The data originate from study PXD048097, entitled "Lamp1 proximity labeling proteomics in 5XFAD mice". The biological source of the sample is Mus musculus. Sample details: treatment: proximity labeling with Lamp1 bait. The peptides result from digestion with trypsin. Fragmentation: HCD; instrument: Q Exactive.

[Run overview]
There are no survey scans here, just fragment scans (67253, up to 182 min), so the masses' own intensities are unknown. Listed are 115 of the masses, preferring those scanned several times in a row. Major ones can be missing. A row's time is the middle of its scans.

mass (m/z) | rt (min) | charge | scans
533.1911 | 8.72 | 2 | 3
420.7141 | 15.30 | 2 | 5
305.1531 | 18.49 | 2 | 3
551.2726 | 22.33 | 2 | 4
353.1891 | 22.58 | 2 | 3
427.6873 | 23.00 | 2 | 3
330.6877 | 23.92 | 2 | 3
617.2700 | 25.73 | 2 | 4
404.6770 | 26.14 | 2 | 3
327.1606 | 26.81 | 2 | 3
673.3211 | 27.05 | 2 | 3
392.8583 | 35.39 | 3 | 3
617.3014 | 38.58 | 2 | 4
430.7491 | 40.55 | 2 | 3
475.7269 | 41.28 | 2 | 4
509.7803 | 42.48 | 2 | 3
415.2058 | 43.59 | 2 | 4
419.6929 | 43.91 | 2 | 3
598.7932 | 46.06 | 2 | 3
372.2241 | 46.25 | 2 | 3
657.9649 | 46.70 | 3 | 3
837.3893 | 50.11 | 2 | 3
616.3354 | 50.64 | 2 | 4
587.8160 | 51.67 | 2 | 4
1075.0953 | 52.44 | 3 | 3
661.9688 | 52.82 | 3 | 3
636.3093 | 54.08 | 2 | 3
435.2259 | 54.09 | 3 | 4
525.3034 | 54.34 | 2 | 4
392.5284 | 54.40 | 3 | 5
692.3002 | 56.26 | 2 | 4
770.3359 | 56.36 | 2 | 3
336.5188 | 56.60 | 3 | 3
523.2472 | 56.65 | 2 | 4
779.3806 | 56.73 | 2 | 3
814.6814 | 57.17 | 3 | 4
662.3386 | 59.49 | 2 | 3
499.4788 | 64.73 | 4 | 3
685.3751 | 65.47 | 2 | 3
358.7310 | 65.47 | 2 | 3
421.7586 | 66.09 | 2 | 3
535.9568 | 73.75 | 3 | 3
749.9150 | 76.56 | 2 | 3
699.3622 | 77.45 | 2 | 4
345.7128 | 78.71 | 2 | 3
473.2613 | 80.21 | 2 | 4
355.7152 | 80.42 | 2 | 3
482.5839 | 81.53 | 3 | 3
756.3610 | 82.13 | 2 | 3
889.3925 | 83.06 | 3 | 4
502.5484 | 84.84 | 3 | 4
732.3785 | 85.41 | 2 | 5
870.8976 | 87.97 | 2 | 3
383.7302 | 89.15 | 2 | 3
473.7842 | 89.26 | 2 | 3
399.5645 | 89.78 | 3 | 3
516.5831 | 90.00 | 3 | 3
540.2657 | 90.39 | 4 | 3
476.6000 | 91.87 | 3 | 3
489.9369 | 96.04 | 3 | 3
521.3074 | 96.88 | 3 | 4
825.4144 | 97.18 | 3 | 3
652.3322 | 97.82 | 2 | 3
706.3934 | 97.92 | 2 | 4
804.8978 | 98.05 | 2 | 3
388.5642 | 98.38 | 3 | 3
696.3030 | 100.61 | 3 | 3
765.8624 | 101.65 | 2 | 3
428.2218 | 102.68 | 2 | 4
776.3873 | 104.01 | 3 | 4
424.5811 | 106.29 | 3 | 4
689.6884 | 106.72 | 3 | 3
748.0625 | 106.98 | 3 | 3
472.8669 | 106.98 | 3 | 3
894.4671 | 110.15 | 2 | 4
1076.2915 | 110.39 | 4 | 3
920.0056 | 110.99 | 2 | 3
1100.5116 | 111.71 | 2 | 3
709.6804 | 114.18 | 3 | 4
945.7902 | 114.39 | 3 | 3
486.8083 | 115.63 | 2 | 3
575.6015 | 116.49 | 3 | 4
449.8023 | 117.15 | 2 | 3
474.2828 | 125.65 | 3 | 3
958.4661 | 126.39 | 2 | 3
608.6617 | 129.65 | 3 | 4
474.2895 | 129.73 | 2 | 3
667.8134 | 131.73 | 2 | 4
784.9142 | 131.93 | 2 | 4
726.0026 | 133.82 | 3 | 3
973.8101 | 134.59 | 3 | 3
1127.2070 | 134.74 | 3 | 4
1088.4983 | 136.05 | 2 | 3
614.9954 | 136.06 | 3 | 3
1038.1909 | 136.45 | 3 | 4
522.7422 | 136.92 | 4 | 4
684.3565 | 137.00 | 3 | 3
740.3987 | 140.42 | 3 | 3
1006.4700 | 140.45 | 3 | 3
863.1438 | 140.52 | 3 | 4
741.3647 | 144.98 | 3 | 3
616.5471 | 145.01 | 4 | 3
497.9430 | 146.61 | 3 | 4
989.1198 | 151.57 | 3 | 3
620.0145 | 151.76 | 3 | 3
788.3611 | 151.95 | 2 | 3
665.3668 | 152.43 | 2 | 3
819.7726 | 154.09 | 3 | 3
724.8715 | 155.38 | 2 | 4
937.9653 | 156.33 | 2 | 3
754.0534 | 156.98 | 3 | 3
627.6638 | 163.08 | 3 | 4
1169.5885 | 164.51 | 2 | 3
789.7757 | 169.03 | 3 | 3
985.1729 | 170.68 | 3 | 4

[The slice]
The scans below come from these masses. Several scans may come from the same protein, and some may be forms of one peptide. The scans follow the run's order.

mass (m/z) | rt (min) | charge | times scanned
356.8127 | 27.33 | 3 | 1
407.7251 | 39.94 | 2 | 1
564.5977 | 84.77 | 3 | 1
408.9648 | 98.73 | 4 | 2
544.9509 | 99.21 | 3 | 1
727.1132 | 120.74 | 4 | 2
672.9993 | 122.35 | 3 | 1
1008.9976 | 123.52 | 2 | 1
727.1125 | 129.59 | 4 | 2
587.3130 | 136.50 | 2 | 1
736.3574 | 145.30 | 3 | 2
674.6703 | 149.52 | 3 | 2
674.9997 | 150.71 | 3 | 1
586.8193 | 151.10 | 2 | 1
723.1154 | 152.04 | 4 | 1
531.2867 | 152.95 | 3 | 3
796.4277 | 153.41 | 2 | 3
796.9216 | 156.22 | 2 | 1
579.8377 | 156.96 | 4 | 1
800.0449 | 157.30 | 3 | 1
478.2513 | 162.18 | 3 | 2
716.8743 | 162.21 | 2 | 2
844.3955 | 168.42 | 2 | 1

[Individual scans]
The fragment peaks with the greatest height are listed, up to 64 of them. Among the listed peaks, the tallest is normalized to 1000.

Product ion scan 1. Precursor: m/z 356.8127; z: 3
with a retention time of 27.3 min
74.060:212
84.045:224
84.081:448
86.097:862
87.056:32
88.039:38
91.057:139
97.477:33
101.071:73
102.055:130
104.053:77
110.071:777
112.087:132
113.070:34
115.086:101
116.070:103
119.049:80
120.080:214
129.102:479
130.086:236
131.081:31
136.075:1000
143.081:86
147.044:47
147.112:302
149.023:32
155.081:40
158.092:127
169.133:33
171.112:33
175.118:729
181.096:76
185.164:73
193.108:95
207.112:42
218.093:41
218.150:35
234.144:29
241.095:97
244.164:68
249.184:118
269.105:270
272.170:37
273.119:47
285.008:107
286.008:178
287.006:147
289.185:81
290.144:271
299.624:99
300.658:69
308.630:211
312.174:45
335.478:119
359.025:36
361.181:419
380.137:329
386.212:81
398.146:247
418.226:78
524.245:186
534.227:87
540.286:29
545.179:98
Interpreted peaks: y1 +R = 175.118, y2 +D = 290.144, y3 +A = 361.181, y3^2+ = 181.096, y4 +Y = 524.245, b2 +HM = 269.105, b3 +E = 398.146, b4 +M(ox) = 545.179, y1-NH3 = 158.092, y2-NH3 = 273.119, b3-H2O = 380.137, p-CH4SO^3+ = 335.478, imm. E-H2O = 84.045, imm. D = 88.039, imm. E = 102.055, imm. M = 104.053, imm. H = 110.071, imm. R-NH3 = 112.087, imm. Y = 136.075
Interpretation: HMEM(ox)YADR (confidence 99%)
Protein: Acetyl-CoA carboxylase 1 (Acaca, Q5SWU9)

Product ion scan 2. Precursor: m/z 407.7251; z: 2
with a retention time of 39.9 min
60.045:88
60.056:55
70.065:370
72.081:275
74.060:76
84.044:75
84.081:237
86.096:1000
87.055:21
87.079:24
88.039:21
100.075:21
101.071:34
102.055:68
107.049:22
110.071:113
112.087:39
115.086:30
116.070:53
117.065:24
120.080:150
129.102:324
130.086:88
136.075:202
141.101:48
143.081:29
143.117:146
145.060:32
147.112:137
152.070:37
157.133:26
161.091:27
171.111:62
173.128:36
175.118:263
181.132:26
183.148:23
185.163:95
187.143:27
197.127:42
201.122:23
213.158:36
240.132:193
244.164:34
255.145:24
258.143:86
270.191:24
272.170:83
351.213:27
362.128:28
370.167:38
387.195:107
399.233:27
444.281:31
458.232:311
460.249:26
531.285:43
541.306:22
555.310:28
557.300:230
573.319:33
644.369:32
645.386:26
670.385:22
Interpreted peaks: y1 +R = 175.118, y3 +PD = 387.195, y4 +A = 458.232, y5 +V = 557.300, y6 +L = 670.385, b2 +GS = 145.060, b3 +L = 258.143, y3-NH3 = 370.167, b3-H2O = 240.132, a2 = 117.065, int VA-CO = 143.117, int VA = 171.111, int SL-CO = 173.128, int LV-CO = 185.163, int SL = 201.122, int LV = 213.158, imm. S = 60.045, imm. P = 70.065, imm. V = 72.081, imm. L/I = 86.096, imm. D = 88.039, imm. R-NH3 = 112.087
Interpretation: GSLVAPDR (confidence 98%)
Protein: Alanine--tRNA ligase, cytoplasmic (Aars1, Q8BGQ7)

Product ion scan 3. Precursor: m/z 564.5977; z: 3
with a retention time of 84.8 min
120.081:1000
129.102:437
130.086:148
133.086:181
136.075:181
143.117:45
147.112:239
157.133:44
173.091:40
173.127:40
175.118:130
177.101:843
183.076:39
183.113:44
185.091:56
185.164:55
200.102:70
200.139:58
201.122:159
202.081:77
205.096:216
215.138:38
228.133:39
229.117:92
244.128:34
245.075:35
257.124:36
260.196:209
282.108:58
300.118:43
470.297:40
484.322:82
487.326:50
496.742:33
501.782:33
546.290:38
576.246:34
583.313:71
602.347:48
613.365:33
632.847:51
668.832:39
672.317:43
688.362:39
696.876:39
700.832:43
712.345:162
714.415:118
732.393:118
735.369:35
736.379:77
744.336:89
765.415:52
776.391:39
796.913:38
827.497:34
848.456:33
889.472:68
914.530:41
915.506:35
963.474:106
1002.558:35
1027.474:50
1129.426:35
Interpreted peaks: y1 +K = 147.112, y2 +L = 260.196, y4 +QV = 487.326, y5 +D = 602.347, y6 +Y = 765.415, y8 +DM(ox) = 1027.474, y11^2+ +GMK = 672.317, y12^2+ +G = 700.832, y13^2+ +S = 744.336, b2 +GF = 205.096, y1-H2O = 129.102, y1-NH3 = 130.086, y4-NH3 = 470.297, y8-CH4SO = 963.474, y12-CH4SO^2+ = 668.832, y13-CH4SO^2+ = 712.345, a2 = 177.101, int QV-CO = 200.139, int SGG = 202.081, int QV = 228.133, int KD = 244.128, imm. F = 120.081, imm. Y = 136.075
Interpretation: GFSGGMKDM(ox)YDQVLK (confidence 95%)
Protein: Acetyl-CoA carboxylase 1 (Acaca, Q5SWU9)

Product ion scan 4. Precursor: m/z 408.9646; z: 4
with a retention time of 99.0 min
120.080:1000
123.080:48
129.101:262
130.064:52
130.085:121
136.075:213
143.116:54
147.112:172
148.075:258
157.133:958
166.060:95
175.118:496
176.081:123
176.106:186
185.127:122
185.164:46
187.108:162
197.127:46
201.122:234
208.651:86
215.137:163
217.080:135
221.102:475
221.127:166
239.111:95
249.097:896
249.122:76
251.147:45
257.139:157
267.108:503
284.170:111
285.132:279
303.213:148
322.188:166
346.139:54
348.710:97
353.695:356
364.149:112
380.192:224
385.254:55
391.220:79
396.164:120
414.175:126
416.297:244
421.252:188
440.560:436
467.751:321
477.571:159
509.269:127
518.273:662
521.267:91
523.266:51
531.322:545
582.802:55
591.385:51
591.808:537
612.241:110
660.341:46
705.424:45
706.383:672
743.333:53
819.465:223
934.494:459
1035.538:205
Interpreted peaks: y1 +R = 175.118, b8 = 934.494, b8^2+ = 467.751, b9 +T = 1035.538, b9^2+ = 518.273, b10^2+ +F = 591.808, b9-H2O^2+ = 509.269, b10-H2O^2+ = 582.802, imm. F = 120.080, imm. Y = 136.075
Interpretation: YSRSEVVLTFFER (confidence 70%)
Protein: PX domain-containing protein 1 (Pxdc1, Q8JZU6), if the peptide is right

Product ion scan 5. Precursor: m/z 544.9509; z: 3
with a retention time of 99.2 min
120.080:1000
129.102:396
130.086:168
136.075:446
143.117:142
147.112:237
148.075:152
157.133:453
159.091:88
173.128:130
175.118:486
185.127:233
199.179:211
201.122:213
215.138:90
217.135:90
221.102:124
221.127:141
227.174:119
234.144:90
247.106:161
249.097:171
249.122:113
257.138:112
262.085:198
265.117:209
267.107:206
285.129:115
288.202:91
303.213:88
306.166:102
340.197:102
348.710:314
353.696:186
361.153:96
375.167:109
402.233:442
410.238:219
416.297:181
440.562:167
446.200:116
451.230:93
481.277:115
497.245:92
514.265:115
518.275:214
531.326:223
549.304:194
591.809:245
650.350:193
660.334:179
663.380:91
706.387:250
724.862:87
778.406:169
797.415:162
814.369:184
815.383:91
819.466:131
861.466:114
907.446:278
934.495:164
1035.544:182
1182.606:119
Interpreted peaks: y1 +R = 175.118, y3 +FE = 451.230, b8 = 934.495, b9 +T = 1035.544, b9^2+ = 518.275, b10 +F = 1182.606, b10^2+ = 591.809, imm. F = 120.080, imm. Y = 136.075
Interpretation: YSRSEVVLTFFER (confidence 40%); alternatively IAELNRQSMEARSK (confidence 10%)
Protein: PX domain-containing protein 1 (Pxdc1, Q8JZU6), if the peptide is right

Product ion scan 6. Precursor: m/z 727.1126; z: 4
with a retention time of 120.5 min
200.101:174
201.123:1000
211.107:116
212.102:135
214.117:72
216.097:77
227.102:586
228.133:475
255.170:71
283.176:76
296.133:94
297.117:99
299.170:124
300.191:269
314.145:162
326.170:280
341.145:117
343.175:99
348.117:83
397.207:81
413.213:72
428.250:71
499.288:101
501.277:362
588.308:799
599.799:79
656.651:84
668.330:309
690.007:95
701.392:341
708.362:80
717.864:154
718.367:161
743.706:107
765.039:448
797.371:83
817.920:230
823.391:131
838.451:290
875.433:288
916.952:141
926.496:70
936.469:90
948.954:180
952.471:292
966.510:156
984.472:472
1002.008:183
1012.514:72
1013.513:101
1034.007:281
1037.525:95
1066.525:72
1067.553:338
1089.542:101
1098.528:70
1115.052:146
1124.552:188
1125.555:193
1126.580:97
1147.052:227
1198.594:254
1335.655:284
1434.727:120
Interpreted peaks: y4 = 501.277, y5 +S = 588.308, y6 +I = 701.392, y7 +H = 838.451, y8 +Q = 966.510, y9 +T = 1067.553, y10 +M = 1198.594, y10^2+ = 599.799, y11 +H = 1335.655, y11^2+ = 668.330, y12 +V = 1434.727, y12^2+ = 717.864, y14^2+ +SI = 817.920, y15^2+ +D = 875.433, y16^2+ +M(ox) = 948.954, y17^2+ +A = 984.472, y17^3+ = 656.651, y18^2+ +V = 1034.007, y19^2+ +E = 1098.528, y20^2+ +P = 1147.052, y20^3+ = 765.039, b2 +SL = 201.123, b3 +V = 300.191, b4 +Q = 428.250, b5 +A = 499.288, y16-CH4SO^2+ = 916.952, y17-CH4SO^2+ = 952.471, y18-CH4SO^2+ = 1002.008, y19-CH4SO^2+ = 1066.525, y20-CH4SO^2+ = 1115.052, int QA = 200.101, int NP = 212.102, int PE = 227.102, int VQ = 228.133, int VQA = 299.170, int QAN = 314.145, int PEV = 326.170, int NPE = 341.145, int PEVA = 397.207, int VQAN = 413.213, y12^2+ isotope = 718.367
Interpretation: SLVQANPEVAM(ox)DSIVHMTQHISPTQR (confidence 99%)
Protein: Acetyl-CoA carboxylase 1 (Acaca, Q5SWU9)

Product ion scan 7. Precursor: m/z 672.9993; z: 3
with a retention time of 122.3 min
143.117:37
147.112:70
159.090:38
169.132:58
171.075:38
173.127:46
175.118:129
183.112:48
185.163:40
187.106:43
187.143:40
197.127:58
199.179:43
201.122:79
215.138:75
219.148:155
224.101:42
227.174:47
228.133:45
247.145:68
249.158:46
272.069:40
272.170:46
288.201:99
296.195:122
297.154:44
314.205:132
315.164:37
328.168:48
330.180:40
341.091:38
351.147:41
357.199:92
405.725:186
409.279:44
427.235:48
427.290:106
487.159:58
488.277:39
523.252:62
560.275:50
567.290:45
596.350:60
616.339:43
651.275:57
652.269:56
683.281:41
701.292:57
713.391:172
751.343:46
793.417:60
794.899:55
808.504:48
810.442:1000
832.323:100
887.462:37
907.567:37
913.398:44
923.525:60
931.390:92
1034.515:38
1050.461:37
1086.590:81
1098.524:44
Interpreted peaks: y1 +R = 175.118, y2 +L = 288.201, y4 +AE = 488.277, y5 +Q = 616.339, y6 +P = 713.391, y6^2+ = 357.199, y7 +P = 810.442, y7^2+ = 405.725, y8 +I = 923.525, y9 +Y = 1086.590, b6 = 701.292, b7 +M = 832.323, b8 +V = 931.390, y7-NH3 = 793.417, b2-H2O = 272.069, b4-H2O = 487.159, b6-H2O = 683.281, int PV-CO = 169.132, int PV = 197.127, int PQA = 297.154, int PVM = 328.168, int VMV = 330.180, int PVMV = 427.235, int PPQAE = 523.252
Interpretation: EC(cam)SQPVMVYIPPQAELR (confidence 99%)
Protein: Acetyl-CoA carboxylase 1 (Acaca, Q5SWU9)

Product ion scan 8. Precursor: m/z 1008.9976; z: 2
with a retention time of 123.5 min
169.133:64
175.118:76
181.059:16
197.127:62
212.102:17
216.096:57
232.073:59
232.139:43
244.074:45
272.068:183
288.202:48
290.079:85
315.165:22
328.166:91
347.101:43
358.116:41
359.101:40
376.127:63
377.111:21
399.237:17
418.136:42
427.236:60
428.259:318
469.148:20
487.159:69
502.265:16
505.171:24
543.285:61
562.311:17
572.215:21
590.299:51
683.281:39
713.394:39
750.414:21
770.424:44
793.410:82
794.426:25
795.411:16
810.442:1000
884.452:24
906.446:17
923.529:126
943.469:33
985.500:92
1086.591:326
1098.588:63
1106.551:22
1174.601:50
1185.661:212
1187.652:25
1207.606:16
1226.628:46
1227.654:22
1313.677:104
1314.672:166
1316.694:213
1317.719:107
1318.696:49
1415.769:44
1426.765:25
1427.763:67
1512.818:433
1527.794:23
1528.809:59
The same neutral mass as scan 7, at another charge. The peaks in common include that scan's y1, y2, y6, y7, y8 and y9.
Interpreted peaks: y1 +R = 175.118, y2 +L = 288.202, y6 = 713.394, y7 +P = 810.442, y8 +I = 923.529, y9 +Y = 1086.591, y10 +V = 1185.661, y11 +M = 1316.694, y12 +V = 1415.769, y13 +P = 1512.818, b2 +EC(cam) = 290.079, b3 +S = 377.111, b4 +Q = 505.171, y3-H2O = 399.237, y7-NH3 = 793.410, b2-H2O = 272.068, b3-H2O = 359.101, b4-H2O = 487.159, b6-H2O = 683.281, int PV-CO = 169.133, int PV = 197.127, int SQ = 216.096, int PVM = 328.166, int C(cam)SQ-H2O = 358.116, int C(cam)SQ = 376.127, int PVMV = 427.236, int PVMVY = 590.299
Interpretation: EC(cam)SQPVMVYIPPQAELR (confidence 99%)
Protein: Acetyl-CoA carboxylase 1 (Acaca, Q5SWU9)

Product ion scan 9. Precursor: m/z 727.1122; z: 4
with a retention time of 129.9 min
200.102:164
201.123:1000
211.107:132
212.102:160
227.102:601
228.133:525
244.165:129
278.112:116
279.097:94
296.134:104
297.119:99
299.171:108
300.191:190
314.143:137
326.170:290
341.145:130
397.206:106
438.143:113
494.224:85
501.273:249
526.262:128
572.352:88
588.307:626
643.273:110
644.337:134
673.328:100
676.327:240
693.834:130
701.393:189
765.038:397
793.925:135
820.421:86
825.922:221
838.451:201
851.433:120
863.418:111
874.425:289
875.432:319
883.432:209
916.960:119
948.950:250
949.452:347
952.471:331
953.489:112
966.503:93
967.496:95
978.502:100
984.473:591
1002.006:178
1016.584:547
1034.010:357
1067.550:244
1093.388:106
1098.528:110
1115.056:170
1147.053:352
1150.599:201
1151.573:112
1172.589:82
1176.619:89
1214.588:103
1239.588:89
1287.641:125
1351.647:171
Same precursor as scan 6, but 9 min later. A modification may sit on another residue here, which would move the fragments between the two sites. Recurring here: scan 6's y8, y9, y16^2+, y17^2+, y18^2+, y19^2+, y20^2+ and y20^3+.
Interpreted peaks: y4 = 501.273, y5 +S = 588.307, y6 +I = 701.393, y7 +H = 838.451, y8 +Q = 966.503, y9 +T = 1067.550, y10 +M(ox) = 1214.588, y11 +H = 1351.647, y11^2+ = 676.327, y14^2+ +SIV = 825.922, y15^2+ +D = 883.432, y16^2+ +M = 948.950, y17^2+ +A = 984.473, y18^2+ +V = 1034.010, y19^2+ +E = 1098.528, y20^2+ +P = 1147.053, y20^3+ = 765.038, y22^2+ +AN = 1239.588, b2 +SL = 201.123, b3 +V = 300.191, y10-CH4SO = 1150.599, y11-CH4SO = 1287.641, y14-CH4SO^2+ = 793.925, y15-CH4SO^2+ = 851.433, y15-H2O^2+ = 874.425, y17-CH4SO^2+ = 952.471, y18-CH4SO^2+ = 1002.006, y20-CH4SO^2+ = 1115.056, int QA = 200.102, int NP = 212.102, int PE = 227.102, int VQ = 228.133, int VQA = 299.171, int QAN = 314.143, int PEV = 326.170, int NPE = 341.145, int PEVA = 397.206, int PEVAMD = 643.273, y16^2+ isotope = 949.452
Interpretation: SLVQANPEVAMDSIVHM(ox)TQHISPTQR (confidence 99%)
Protein: Acetyl-CoA carboxylase 1 (Acaca, Q5SWU9)

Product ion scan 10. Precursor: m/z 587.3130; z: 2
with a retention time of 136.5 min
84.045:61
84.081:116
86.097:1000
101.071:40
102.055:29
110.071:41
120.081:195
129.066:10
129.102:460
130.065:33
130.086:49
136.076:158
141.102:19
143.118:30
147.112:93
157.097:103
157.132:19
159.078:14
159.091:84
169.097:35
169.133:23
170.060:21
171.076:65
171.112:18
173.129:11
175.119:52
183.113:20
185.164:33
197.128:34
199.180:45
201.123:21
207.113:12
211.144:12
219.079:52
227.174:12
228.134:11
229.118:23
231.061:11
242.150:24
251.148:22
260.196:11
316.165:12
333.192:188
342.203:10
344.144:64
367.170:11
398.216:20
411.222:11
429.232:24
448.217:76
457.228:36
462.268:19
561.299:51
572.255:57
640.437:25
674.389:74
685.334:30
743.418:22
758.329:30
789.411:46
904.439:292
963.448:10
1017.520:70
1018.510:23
Interpreted peaks: y1 +K = 147.112, y2 +W = 333.192, y3 +D = 448.217, y4 +L = 561.299, y5 +I = 674.389, y6 +D = 789.411, y7 +N(deam) = 904.439, y8 +I = 1017.520, b2 +GV = 157.097, y1-NH3 = 130.086, y2-NH3 = 316.165, a2 = 129.102, int IL-CO = 199.180, int IN(deam)-CO = 201.123, int IL = 227.174, int IN(deam) = 229.118, int N(deam)D = 231.061, int DIL = 342.203, int IN(deam)D = 344.144, int IN(deam)DI = 457.228, imm. K-NH3 = 84.081, imm. L/I = 86.097, imm. W = 159.091
Interpretation: GVIN(deam)DILDWK (confidence 99%)
Protein: Acetyl-CoA carboxylase 1 (Acaca, Q5SWU9)

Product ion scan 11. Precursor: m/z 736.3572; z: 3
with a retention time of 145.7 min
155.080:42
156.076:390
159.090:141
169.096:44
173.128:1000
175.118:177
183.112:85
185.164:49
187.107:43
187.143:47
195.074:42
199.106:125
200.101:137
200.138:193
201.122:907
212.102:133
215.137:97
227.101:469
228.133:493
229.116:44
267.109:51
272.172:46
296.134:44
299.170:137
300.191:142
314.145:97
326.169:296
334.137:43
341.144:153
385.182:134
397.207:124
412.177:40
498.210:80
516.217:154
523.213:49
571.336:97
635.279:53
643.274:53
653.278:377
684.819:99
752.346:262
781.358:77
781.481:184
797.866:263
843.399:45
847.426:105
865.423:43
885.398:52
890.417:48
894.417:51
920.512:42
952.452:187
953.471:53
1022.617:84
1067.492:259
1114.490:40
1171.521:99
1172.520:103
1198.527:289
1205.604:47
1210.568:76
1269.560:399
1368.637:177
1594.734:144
Compared with scan 9, this peptide measures about 698.37 Da lighter. The peaks in common include that scan's b2 and b3. Moved by the same mass, divided by the ion's charge: scan 9's y10 to 516.217 (y4 here), y11 to 653.278 (y5 here), y17^2+ to 635.279 (y11^2+ here), y18^2+ to 684.819 (y12^2+ here), y20^2+ to 797.866 (y14^2+ here).
Interpreted peaks: y1 +H = 156.076, y3 +TQ = 385.182, y4 +M = 516.217, y5 +H = 653.278, y6 +V = 752.346, y7 +I = 865.423, y8 +S = 952.452, y9 +D = 1067.492, y10 +M = 1198.527, y11 +A = 1269.560, y11^2+ = 635.279, y12 +V = 1368.637, y12^2+ = 684.819, y14 +PE = 1594.734, y14^2+ = 797.866, y16^2+ +AN = 890.417, b2 +SL = 201.122, b3 +V = 300.191, y2-NH3 = 267.109, y4-H2O = 498.210, y7-H2O = 847.426, b2-H2O = 183.112, b18-H2O^2+ = 953.471, a2 = 173.128, int PE-CO = 199.106, int QA = 200.101, int VQ-CO = 200.138, int NP = 212.102, int PE = 227.101, int VQ = 228.133, int EV = 229.116, int VQA = 299.170, int QAN = 314.145, int PEV = 326.169, int NPE = 341.144, int PEVA = 397.207, int ANPE = 412.177, int PEVAMD = 643.274
Interpretation: SLVQANPEVAMDSIVHMTQH (confidence 99%)
Protein: Acetyl-CoA carboxylase 1 (Acaca, Q5SWU9)

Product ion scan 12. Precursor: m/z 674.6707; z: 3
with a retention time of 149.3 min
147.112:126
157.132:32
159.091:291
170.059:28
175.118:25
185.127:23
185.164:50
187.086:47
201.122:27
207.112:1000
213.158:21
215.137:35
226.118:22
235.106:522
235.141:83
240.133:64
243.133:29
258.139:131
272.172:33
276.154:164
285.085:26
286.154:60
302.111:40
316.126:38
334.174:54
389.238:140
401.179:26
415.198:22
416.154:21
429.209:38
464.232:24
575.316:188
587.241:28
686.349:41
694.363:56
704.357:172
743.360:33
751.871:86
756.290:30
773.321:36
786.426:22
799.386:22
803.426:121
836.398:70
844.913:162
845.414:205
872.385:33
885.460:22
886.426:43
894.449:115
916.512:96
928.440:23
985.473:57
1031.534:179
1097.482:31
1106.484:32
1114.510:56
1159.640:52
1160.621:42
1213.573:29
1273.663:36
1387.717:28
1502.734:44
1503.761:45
Interpreted peaks: y1 +K = 147.112, y2 +E = 276.154, y3 +L = 389.238, y4 +W = 575.316, y5 +E = 704.357, y6 +V = 803.426, y7 +L = 916.512, y8 +D = 1031.534, y9 +K = 1159.640, y10 +N = 1273.663, y11 +N = 1387.717, y11^2+ = 694.363, y12 +D = 1502.734, y12^2+ = 751.871, y13^2+ +W = 844.913, y14^2+ +V = 894.449, b2 +AY = 235.106, b3 +V = 334.174, b9 = 1106.484, y5-H2O = 686.349, y12-NH3^2+ = 743.360, y13-NH3^2+ = 836.398, a2 = 207.112, int LV-CO = 185.164, int LV = 213.158, int LE-CO = 215.137, int LE = 243.133, int VW = 286.154, int WD = 302.111, int EW = 316.126, int VWD = 401.179, int VEW = 415.198, int WDN = 416.154, int EWL = 429.209, imm. W = 159.091, y13^2+ isotope = 845.414
Interpretation: AYVWDNNKDLVEWLEK (confidence 99%)
Protein: Acetyl-CoA carboxylase 1 (Acaca, Q5SWU9)

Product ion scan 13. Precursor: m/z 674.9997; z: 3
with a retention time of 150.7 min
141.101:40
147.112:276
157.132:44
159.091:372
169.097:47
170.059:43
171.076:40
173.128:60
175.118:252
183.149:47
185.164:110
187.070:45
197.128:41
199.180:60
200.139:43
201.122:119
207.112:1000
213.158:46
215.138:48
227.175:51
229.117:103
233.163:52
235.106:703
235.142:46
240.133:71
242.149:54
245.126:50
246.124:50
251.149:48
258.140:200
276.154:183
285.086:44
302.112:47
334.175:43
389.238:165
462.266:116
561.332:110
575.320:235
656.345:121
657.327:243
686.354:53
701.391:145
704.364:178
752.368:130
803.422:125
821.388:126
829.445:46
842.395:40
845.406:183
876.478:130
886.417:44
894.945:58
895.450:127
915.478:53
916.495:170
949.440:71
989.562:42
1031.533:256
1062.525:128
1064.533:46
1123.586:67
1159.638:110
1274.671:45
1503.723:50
Relative to scan 12, the neutral mass is about 0.99 Da heavier. Shared peaks include scan 12's y1, y2, y3, y4, y5, y6, y8 and y9. Shifted by that mass, divided by the ion's charge: that scan's y10 to 1274.671, y12 to 1503.723, y12^2+ to 752.368, y13^2+ to 845.406, y14^2+ to 894.945.
Interpreted peaks: y1 +K = 147.112, y2 +E = 276.154, y3 +L = 389.238, y4 +W = 575.320, y5 +E = 704.364, y6 +V = 803.422, y8 +DL = 1031.533, y9 +K = 1159.638, y10 +N(deam) = 1274.671, y12 +DN = 1503.723, y12^2+ = 752.368, y13^2+ +W = 845.406, y14^2+ +V = 894.945, b2 +AY = 235.106, b3 +V = 334.175, y2-H2O = 258.140, y5-H2O = 686.354, y14-NH3^2+ = 886.417, a2 = 207.112, int LV-CO = 185.164, int DL-CO = 201.122, int LV = 213.158, int DL = 229.117, int WD = 302.112, imm. W = 159.091
Interpretation: AYVWDNN(deam)KDLVEWLEK (confidence 55%); alternatively AYVWDN(deam)NKDLVEWLEK (confidence 40%)
Protein: Acetyl-CoA carboxylase 1 (Acaca, Q5SWU9)

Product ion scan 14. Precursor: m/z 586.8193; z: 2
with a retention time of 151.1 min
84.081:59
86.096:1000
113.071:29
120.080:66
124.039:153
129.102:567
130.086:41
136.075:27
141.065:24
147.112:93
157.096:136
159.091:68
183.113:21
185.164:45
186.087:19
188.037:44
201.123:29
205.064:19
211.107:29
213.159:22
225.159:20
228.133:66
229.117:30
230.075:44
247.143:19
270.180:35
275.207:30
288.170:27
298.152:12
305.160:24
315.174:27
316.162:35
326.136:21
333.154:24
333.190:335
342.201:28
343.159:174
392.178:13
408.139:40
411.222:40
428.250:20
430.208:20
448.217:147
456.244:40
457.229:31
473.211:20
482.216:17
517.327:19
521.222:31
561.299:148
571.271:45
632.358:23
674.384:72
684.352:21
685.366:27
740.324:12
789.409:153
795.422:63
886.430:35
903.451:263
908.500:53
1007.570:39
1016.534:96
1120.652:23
Against scan 10, this peptide measures about 0.99 Da lighter. Recurring here: that scan's b2, y1, y2, y3, y4, y5 and y6. Moved by the same mass: that scan's y7 to 903.451, y8 to 1016.534.
Interpreted peaks: y1 +K = 147.112, y2 +W = 333.190, y3 +D = 448.217, y4 +L = 561.299, y5 +I = 674.384, y6 +D = 789.409, y7 +N = 903.451, y8 +I = 1016.534, b2 +GV = 157.096, b3 +I = 270.180, y1-NH3 = 130.086, y2-NH3 = 316.162, y3-H2O = 430.208, y7-NH3 = 886.430, b5-NH3 = 482.216, a2 = 129.102, int VI-CO = 185.164, int DI-CO = 201.123, int VI = 213.159, int IN = 228.133, int DI = 229.117, int ND = 230.075, int DIL = 342.201, int IND = 343.159, int INDI = 456.244, int DILD = 457.229, imm. K-NH3 = 84.081, imm. L/I = 86.096, imm. W = 159.091
Interpretation: GVINDILDWK (confidence 99%)
Protein: Acetyl-CoA carboxylase 1 (Acaca, Q5SWU9)
Probably mixed in: GM(ox)GGAFVLVLYDEIKK (3+), giving b2 = 205.064, y2 = 275.207, y4 = 517.327, y5 = 632.358, y6 = 795.422, y7 = 908.500, y8 = 1007.570, y9 = 1120.652

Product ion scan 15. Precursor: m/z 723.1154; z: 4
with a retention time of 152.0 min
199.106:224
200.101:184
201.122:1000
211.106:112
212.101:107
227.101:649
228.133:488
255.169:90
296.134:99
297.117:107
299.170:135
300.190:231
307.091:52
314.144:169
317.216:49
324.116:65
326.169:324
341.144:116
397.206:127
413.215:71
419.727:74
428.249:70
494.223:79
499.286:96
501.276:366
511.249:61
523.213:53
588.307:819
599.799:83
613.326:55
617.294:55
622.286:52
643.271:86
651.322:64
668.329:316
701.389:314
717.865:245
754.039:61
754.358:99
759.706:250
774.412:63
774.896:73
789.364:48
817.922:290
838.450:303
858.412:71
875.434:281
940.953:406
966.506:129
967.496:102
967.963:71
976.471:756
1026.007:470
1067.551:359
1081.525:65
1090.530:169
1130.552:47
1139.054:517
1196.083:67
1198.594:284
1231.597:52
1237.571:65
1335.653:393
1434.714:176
Compared with scan 9, this peptide measures about 15.99 Da lighter. Recurring here: that scan's b2, b3, y4, y5, y6, y7, y8 and y9. Moved by the same mass, divided by the ion's charge: that scan's y10 to 1198.594, y11 to 1335.653, y11^2+ to 668.329, y14^2+ to 817.922, y15^2+ to 875.434.
Interpreted peaks: y4 = 501.276, y5 +S = 588.307, y6 +I = 701.389, y7 +H = 838.450, y7^2+ = 419.727, y8 +Q = 966.506, y9 +T = 1067.551, y10 +M = 1198.594, y10^2+ = 599.799, y11 +H = 1335.653, y11^2+ = 668.329, y12 +V = 1434.714, y12^2+ = 717.865, y13^2+ +I = 774.412, y14^2+ +S = 817.922, y15^2+ +D = 875.434, y16^2+ +M = 940.953, y17^2+ +A = 976.471, y17^3+ = 651.322, y18^2+ +V = 1026.007, y19^2+ +E = 1090.530, y20^2+ +P = 1139.054, y20^3+ = 759.706, y21^2+ +N = 1196.083, y22^2+ +A = 1231.597, b2 +SL = 201.122, b3 +V = 300.190, b4 +Q = 428.249, b5 +A = 499.286, b6 +N = 613.326, y17-NH3^2+ = 967.963, y19-H2O^2+ = 1081.525, int PT = 199.106, int QA = 200.101, int NP = 212.101, int PE = 227.101, int VQ = 228.133, int VQA = 299.170, int QAN = 314.144, int PEV = 326.169, int NPE = 341.144, int PEVA = 397.206, int VQAN = 413.215, int PEVAMD = 643.271
Interpretation: SLVQANPEVAMDSIVHMTQHISPTQR (confidence 99%)
Protein: Acetyl-CoA carboxylase 1 (Acaca, Q5SWU9)

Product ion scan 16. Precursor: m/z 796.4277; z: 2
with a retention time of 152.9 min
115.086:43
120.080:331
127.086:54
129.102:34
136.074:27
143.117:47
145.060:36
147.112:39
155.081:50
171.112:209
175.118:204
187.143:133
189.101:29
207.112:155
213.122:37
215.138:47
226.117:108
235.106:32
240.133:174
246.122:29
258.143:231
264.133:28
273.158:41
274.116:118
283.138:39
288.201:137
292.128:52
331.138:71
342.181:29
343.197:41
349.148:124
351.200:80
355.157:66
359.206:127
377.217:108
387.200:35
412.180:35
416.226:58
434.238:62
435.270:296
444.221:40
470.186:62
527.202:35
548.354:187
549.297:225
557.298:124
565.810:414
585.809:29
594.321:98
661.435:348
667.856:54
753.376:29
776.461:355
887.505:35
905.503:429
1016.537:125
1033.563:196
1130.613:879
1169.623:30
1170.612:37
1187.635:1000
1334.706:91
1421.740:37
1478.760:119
Interpreted peaks: y1 +R = 175.118, y2 +L = 288.201, y3 +F = 435.270, y4 +L = 548.354, y5 +L = 661.435, y6 +D = 776.461, y7 +E = 905.503, y8 +Q = 1033.563, y9 +P = 1130.613, y9^2+ = 565.810, y10 +G = 1187.635, y10^2+ = 594.321, y11 +F = 1334.706, y11^2+ = 667.856, y12 +S = 1421.740, y13 +G = 1478.760, b2 +IG = 171.112, b3 +S = 258.143, y8-NH3 = 1016.537, y9-NH3^2+ = 557.298, y10-H2O = 1169.623, y10-NH3 = 1170.612, y10-NH3^2+ = 585.809, b3-H2O = 240.133, b4-H2O = 387.200, b5-H2O = 444.221, a2 = 143.117, int GP-CO = 127.086, int GS = 145.060, int GP = 155.081, int SF-CO = 207.112, int PQ = 226.117, int SF = 235.106, int GSF-H2O = 274.116, int GPQ = 283.138, int GSF = 292.128, int GSFG = 349.148, int PQE = 355.157, int GPQE = 412.180, int PQED = 470.186, imm. F = 120.080
Interpretation: IGSFGPQEDLLFLR (confidence 99%)
Protein: Acetyl-CoA carboxylase 1 (Acaca, Q5SWU9)

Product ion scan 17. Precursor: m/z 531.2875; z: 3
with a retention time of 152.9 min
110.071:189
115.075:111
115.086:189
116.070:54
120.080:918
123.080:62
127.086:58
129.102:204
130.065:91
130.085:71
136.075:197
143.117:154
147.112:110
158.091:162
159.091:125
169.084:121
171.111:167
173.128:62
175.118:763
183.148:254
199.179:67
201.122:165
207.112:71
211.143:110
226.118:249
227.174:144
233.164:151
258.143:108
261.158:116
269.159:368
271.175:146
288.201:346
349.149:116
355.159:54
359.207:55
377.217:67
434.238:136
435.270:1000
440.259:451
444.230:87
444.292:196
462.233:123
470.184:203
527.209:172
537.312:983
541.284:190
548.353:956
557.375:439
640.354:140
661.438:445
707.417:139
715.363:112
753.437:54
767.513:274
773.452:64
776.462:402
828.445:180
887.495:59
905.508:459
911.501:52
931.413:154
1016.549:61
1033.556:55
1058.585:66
Same neutral mass as scan 16, in a different charge state and at about the same time. The peaks in common include scan 16's y1, y2, y3, y4, y5, y6, y7 and y8.
Interpreted peaks: y1 +R = 175.118, y2 +L = 288.201, y3 +F = 435.270, y4 +L = 548.353, y5 +L = 661.438, y6 +D = 776.462, y7 +E = 905.508, y8 +Q = 1033.556, b2 +IG = 171.111, b3 +S = 258.143, b5 +FG = 462.233, b9 = 931.413, y1-NH3 = 158.091, y2-NH3 = 271.175, y7-H2O = 887.495, a2 = 143.117, a5 = 434.238, int PQ = 226.118, int LF-CO = 233.164, int LF = 261.158, int GSFG = 349.149, int PQE = 355.159, int PQED = 470.184, imm. F = 120.080
Interpretation: IGSFGPQEDLLFLR (confidence 99%)
Protein: Acetyl-CoA carboxylase 1 (Acaca, Q5SWU9)
Probably mixed in: LLGQFTLIGIPPAPR (3+), giving b2 = 227.174, y4 = 440.259, y5 = 537.312, y7 = 707.417, b7 = 773.452

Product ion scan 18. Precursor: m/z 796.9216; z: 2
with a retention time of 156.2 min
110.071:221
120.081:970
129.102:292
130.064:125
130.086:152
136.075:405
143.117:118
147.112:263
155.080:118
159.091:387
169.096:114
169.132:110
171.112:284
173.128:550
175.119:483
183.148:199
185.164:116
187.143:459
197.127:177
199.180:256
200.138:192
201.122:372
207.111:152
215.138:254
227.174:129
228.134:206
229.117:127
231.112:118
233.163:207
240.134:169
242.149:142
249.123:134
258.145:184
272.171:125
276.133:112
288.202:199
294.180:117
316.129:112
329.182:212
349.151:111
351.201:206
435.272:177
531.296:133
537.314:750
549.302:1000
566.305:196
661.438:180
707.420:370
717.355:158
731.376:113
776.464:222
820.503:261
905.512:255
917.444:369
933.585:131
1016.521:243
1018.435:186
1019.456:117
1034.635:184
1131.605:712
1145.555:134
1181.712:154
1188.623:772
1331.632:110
Relative to scan 16, this peptide measures about 0.99 Da heavier. Shared peaks include scan 16's b2, b3, y1, y2, y3, y5, y6 and y7. Shifted by that mass, divided by the ion's charge: scan 16's y9 to 1131.605, y9^2+ to 566.305, y10 to 1188.623.
Interpreted peaks: y1 +R = 175.119, y2 +L = 288.202, y3 +F = 435.272, y5 +LL = 661.438, y6 +D = 776.464, y7 +E = 905.512, y9 +PQ(deam) = 1131.605, y9^2+ = 566.305, y10 +G = 1188.623, b2 +IG = 171.112, b3 +S = 258.145, y13-H2O^2+ = 731.376, b3-H2O = 240.134, a2 = 143.117, int GSFG = 349.151, imm. F = 120.081
Interpretation: IGSFGPQ(deam)EDLLFLR (confidence 98%)
Protein: Acetyl-CoA carboxylase 1 (Acaca, Q5SWU9)

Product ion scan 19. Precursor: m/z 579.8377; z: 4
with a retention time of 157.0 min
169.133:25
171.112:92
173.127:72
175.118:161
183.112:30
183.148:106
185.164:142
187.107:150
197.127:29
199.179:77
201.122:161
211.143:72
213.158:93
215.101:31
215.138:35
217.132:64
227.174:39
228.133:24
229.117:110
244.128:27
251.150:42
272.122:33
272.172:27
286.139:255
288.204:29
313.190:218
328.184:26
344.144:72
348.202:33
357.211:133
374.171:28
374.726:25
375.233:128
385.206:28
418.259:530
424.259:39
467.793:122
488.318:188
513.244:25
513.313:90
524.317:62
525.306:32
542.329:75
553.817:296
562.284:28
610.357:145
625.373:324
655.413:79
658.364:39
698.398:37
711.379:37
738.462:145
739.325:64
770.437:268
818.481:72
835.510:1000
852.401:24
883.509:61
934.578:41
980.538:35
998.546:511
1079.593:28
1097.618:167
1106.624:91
Interpreted peaks: y1 +R = 175.118, y2 +I = 288.204, y3 +S = 375.233, y4 +L = 488.318, y5 +H = 625.373, y5^2+ = 313.190, y6 +L = 738.462, y7 +P = 835.510, y7^2+ = 418.259, y8 +V = 934.578, y8^2+ = 467.793, y9^2+ +D = 525.306, y10 +G = 1106.624, y10^2+ = 553.817, y11^2+ +L = 610.357, b5 = 542.329, b6 +L = 655.413, b7 +D = 770.437, b8 +L = 883.509, b9 +D = 998.546, b10 +V = 1097.618, y7-NH3 = 818.481, b4-NH3 = 424.259, b5-H2O = 524.317, b9-H2O = 980.538, b10-H2O = 1079.593, int VP-CO = 169.133, int LG = 171.112, int LS-CO = 173.127, int LS-H2O = 183.112, int PL-CO = 183.148, int VL-CO = 185.164, int DV-CO = 187.107, int VP = 197.127, int LS = 201.122, int PL = 211.143, int VL = 213.158, int DV = 215.101, int TL = 215.138, int LD = 229.117, int LH = 251.150, int GDV = 272.122, int LGD = 286.139, int LDV = 328.184, int DLD = 344.144, int PLH = 348.202, int DVLG = 385.206
Interpretation: KLAQTLDLDVLGDVPLHLSIR (confidence 99%)
Protein: Iron-sulfur cluster transfer protein NUBPL (Nubpl, Q9CWD8)

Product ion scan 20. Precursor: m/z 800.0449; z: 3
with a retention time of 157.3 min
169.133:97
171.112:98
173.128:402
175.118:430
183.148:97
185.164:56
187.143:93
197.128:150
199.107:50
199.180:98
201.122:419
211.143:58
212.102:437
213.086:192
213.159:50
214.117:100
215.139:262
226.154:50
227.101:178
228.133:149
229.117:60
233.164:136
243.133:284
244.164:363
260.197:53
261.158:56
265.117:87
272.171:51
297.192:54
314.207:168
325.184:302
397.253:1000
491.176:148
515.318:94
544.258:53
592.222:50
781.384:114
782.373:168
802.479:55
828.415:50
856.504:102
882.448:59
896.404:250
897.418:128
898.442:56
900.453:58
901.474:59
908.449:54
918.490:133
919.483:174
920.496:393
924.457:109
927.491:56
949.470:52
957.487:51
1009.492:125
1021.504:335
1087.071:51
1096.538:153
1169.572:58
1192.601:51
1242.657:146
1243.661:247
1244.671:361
Interpreted peaks: y2 +PK = 244.164, y6 = 781.384, y7 +D = 896.404, y8 +L = 1009.492, y9 +S = 1096.538, b2 +SL = 201.122, b3 +I = 314.207, y2-H2O = 226.154, a2 = 173.128
Interpretation: SLIYTPDYDSFSLDTYSWPK (confidence 90%)
Protein: NADP-dependent malic enzyme, mitochondrial (Me3, Q8BMF3)

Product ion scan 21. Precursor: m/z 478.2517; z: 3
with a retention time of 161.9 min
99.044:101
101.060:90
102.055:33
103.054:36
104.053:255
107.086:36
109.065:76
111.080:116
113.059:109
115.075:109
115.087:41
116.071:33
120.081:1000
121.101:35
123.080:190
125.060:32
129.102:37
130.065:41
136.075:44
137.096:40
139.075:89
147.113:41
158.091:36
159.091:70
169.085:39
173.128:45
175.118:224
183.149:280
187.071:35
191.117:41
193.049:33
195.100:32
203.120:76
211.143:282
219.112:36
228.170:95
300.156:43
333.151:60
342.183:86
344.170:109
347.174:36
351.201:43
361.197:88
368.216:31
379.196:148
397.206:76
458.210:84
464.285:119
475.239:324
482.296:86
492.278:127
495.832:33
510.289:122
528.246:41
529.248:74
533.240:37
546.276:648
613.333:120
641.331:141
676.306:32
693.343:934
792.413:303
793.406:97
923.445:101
Interpreted peaks: y1 +R = 175.118, y2 +W = 361.197, y3 +N = 475.239, y4 +A = 546.276, y5 +F = 693.343, y5^2+ = 347.174, y6 +V = 792.413, y7 +M = 923.445, b2 +EG = 187.071, b3 +L = 300.156, b4 +P = 397.206, b5 +L = 510.289, b6 +M = 641.331, y1-NH3 = 158.091, y2-NH3 = 344.170, y3-NH3 = 458.210, y4-NH3 = 529.248, b4-H2O = 379.196, b5-H2O = 492.278, a1 = 102.055, a5 = 482.296, a6 = 613.333, int LP-CO = 183.149, int FA-CO = 191.117, int LP = 211.143, int FA = 219.112, int PLM = 342.183, imm. M = 104.053, imm. F = 120.081, imm. W = 159.091
Interpretation: EGLPLMVFANWR (confidence 99%)
Protein: Acetyl-CoA carboxylase 1 (Acaca, Q5SWU9)

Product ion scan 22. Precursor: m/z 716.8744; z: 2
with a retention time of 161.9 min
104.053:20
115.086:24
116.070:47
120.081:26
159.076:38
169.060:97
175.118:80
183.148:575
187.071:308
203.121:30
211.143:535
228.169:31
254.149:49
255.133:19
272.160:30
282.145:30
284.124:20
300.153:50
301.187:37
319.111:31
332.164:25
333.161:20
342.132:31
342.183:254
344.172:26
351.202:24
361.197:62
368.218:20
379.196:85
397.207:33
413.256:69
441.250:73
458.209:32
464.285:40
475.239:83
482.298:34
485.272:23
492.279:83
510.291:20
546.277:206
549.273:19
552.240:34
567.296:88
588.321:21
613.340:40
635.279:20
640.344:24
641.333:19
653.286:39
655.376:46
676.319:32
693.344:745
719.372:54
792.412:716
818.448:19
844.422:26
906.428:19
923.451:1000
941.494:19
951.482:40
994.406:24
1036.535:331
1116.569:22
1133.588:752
The same neutral mass as scan 21, at another charge and at about the same time. The peaks in common include scan 21's b6, y1, y2, y3, y4, y5, y6 and y7.
Interpreted peaks: y1 +R = 175.118, y2 +W = 361.197, y3 +N = 475.239, y4 +A = 546.277, y5 +F = 693.344, y6 +V = 792.412, y7 +M = 923.451, y8 +L = 1036.535, y9 +P = 1133.588, y9^2+ = 567.296, b2 +EG = 187.071, b3 +L = 300.153, b4 +P = 397.207, b5 +L = 510.291, b6 +M = 641.333, y2-NH3 = 344.172, y3-NH3 = 458.209, y5-NH3 = 676.319, y7-NH3 = 906.428, y9-NH3 = 1116.569, b2-H2O = 169.060, b3-H2O = 282.145, b4-H2O = 379.196, b5-H2O = 492.279, a2 = 159.076, a3 = 272.160, a5 = 482.298, a6 = 613.340, int LP-CO = 183.148, int LP = 211.143, int PLM = 342.183, int PLMV = 441.250, int PLMVF = 588.321, imm. M = 104.053, imm. F = 120.081
Interpretation: EGLPLMVFANWR (confidence 99%)
Protein: Acetyl-CoA carboxylase 1 (Acaca, Q5SWU9)

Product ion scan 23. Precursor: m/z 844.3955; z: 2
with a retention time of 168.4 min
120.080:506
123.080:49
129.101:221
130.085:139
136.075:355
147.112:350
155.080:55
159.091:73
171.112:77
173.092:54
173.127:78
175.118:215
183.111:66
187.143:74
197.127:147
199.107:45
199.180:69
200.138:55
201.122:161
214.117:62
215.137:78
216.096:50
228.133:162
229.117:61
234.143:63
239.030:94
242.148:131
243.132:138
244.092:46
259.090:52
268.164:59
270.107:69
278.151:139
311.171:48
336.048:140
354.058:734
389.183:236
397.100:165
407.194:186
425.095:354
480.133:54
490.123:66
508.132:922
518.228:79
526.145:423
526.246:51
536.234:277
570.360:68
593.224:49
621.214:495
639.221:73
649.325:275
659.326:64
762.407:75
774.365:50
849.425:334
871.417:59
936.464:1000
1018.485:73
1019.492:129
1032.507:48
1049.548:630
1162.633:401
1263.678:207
Interpreted peaks: y1 +K = 147.112, y2 +M = 278.151, y3 +E = 407.194, y4 +E = 536.234, y5 +L = 649.325, y6 +L = 762.407, y7 +S = 849.425, y8 +S = 936.464, y9 +L = 1049.548, y10 +L = 1162.633, y11 +T = 1263.678, b2 +C(triox)S = 239.030, b3 +D = 354.058, b4 +A = 425.095, b5 +T = 526.145, b6 +L = 639.221, y1-H2O = 129.101, y1-NH3 = 130.085, y3-H2O = 389.183, y4-H2O = 518.228, b3-H2O = 336.048, b5-H2O = 508.132, b6-H2O = 621.214, a4 = 397.100, int AT-H2O = 155.080, int AT = 173.092, int LS-CO = 173.127, int LS-H2O = 183.111, int TL-CO = 187.143, int TL-H2O = 197.127, int LS = 201.122, int TL = 215.137, int LE = 243.132, int EE = 259.090
Interpretation: C(triox)SDATLLSSLLEEMK (confidence 85%)
Protein: AP-3 complex subunit delta-1 (Ap3d1, O54774)

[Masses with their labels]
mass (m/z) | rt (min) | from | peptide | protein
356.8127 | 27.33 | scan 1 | HMEM(ox)YADR | Acaca
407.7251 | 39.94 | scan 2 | GSLVAPDR | Aars1
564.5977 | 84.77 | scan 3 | GFSGGMKDM(ox)YDQVLK | Acaca
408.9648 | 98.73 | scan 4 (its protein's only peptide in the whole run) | YSRSEVVLTFFER (uncertain) | Pxdc1, if the peptide is right (rests on one peptide)
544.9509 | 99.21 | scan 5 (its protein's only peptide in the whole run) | YSRSEVVLTFFER (only a guess) | Pxdc1, if the peptide is right (rests on one peptide)
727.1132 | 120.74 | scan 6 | SLVQANPEVAM(ox)DSIVHMTQHISPTQR | Acaca
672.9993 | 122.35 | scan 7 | EC(cam)SQPVMVYIPPQAELR | Acaca
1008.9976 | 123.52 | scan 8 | EC(cam)SQPVMVYIPPQAELR | Acaca
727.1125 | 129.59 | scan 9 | SLVQANPEVAMDSIVHM(ox)TQHISPTQR | Acaca
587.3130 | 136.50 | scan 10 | GVIN(deam)DILDWK | Acaca
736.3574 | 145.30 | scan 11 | SLVQANPEVAMDSIVHMTQH | Acaca
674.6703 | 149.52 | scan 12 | AYVWDNNKDLVEWLEK | Acaca
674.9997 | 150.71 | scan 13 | AYVWDNN(deam)KDLVEWLEK (site uncertain) | Acaca
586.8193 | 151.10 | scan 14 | GVINDILDWK | Acaca
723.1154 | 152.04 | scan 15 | SLVQANPEVAMDSIVHMTQHISPTQR | Acaca
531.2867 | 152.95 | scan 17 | IGSFGPQEDLLFLR | Acaca
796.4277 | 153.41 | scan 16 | IGSFGPQEDLLFLR | Acaca
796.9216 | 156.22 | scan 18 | IGSFGPQ(deam)EDLLFLR | Acaca
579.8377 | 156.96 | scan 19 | KLAQTLDLDVLGDVPLHLSIR | Nubpl
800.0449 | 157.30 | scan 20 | SLIYTPDYDSFSLDTYSWPK | Me3
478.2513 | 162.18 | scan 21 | EGLPLMVFANWR | Acaca
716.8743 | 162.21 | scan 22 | EGLPLMVFANWR | Acaca
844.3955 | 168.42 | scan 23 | C(triox)SDATLLSSLLEEMK | Ap3d1

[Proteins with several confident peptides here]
- Scans 1, 3, 6, 7, 8, 9, 10, 11, 12, 13, 14, 15, 16, 17, 18, 21 and 22: 9 peptides of Acetyl-CoA carboxylase 1 (Acaca, Q5SWU9). These scans cover residues 1687-1700, 2035-2061, 2072-2088, 2103-2110, 2199-2208, 2260-2275 and 2305-2330 of its 2345 residues.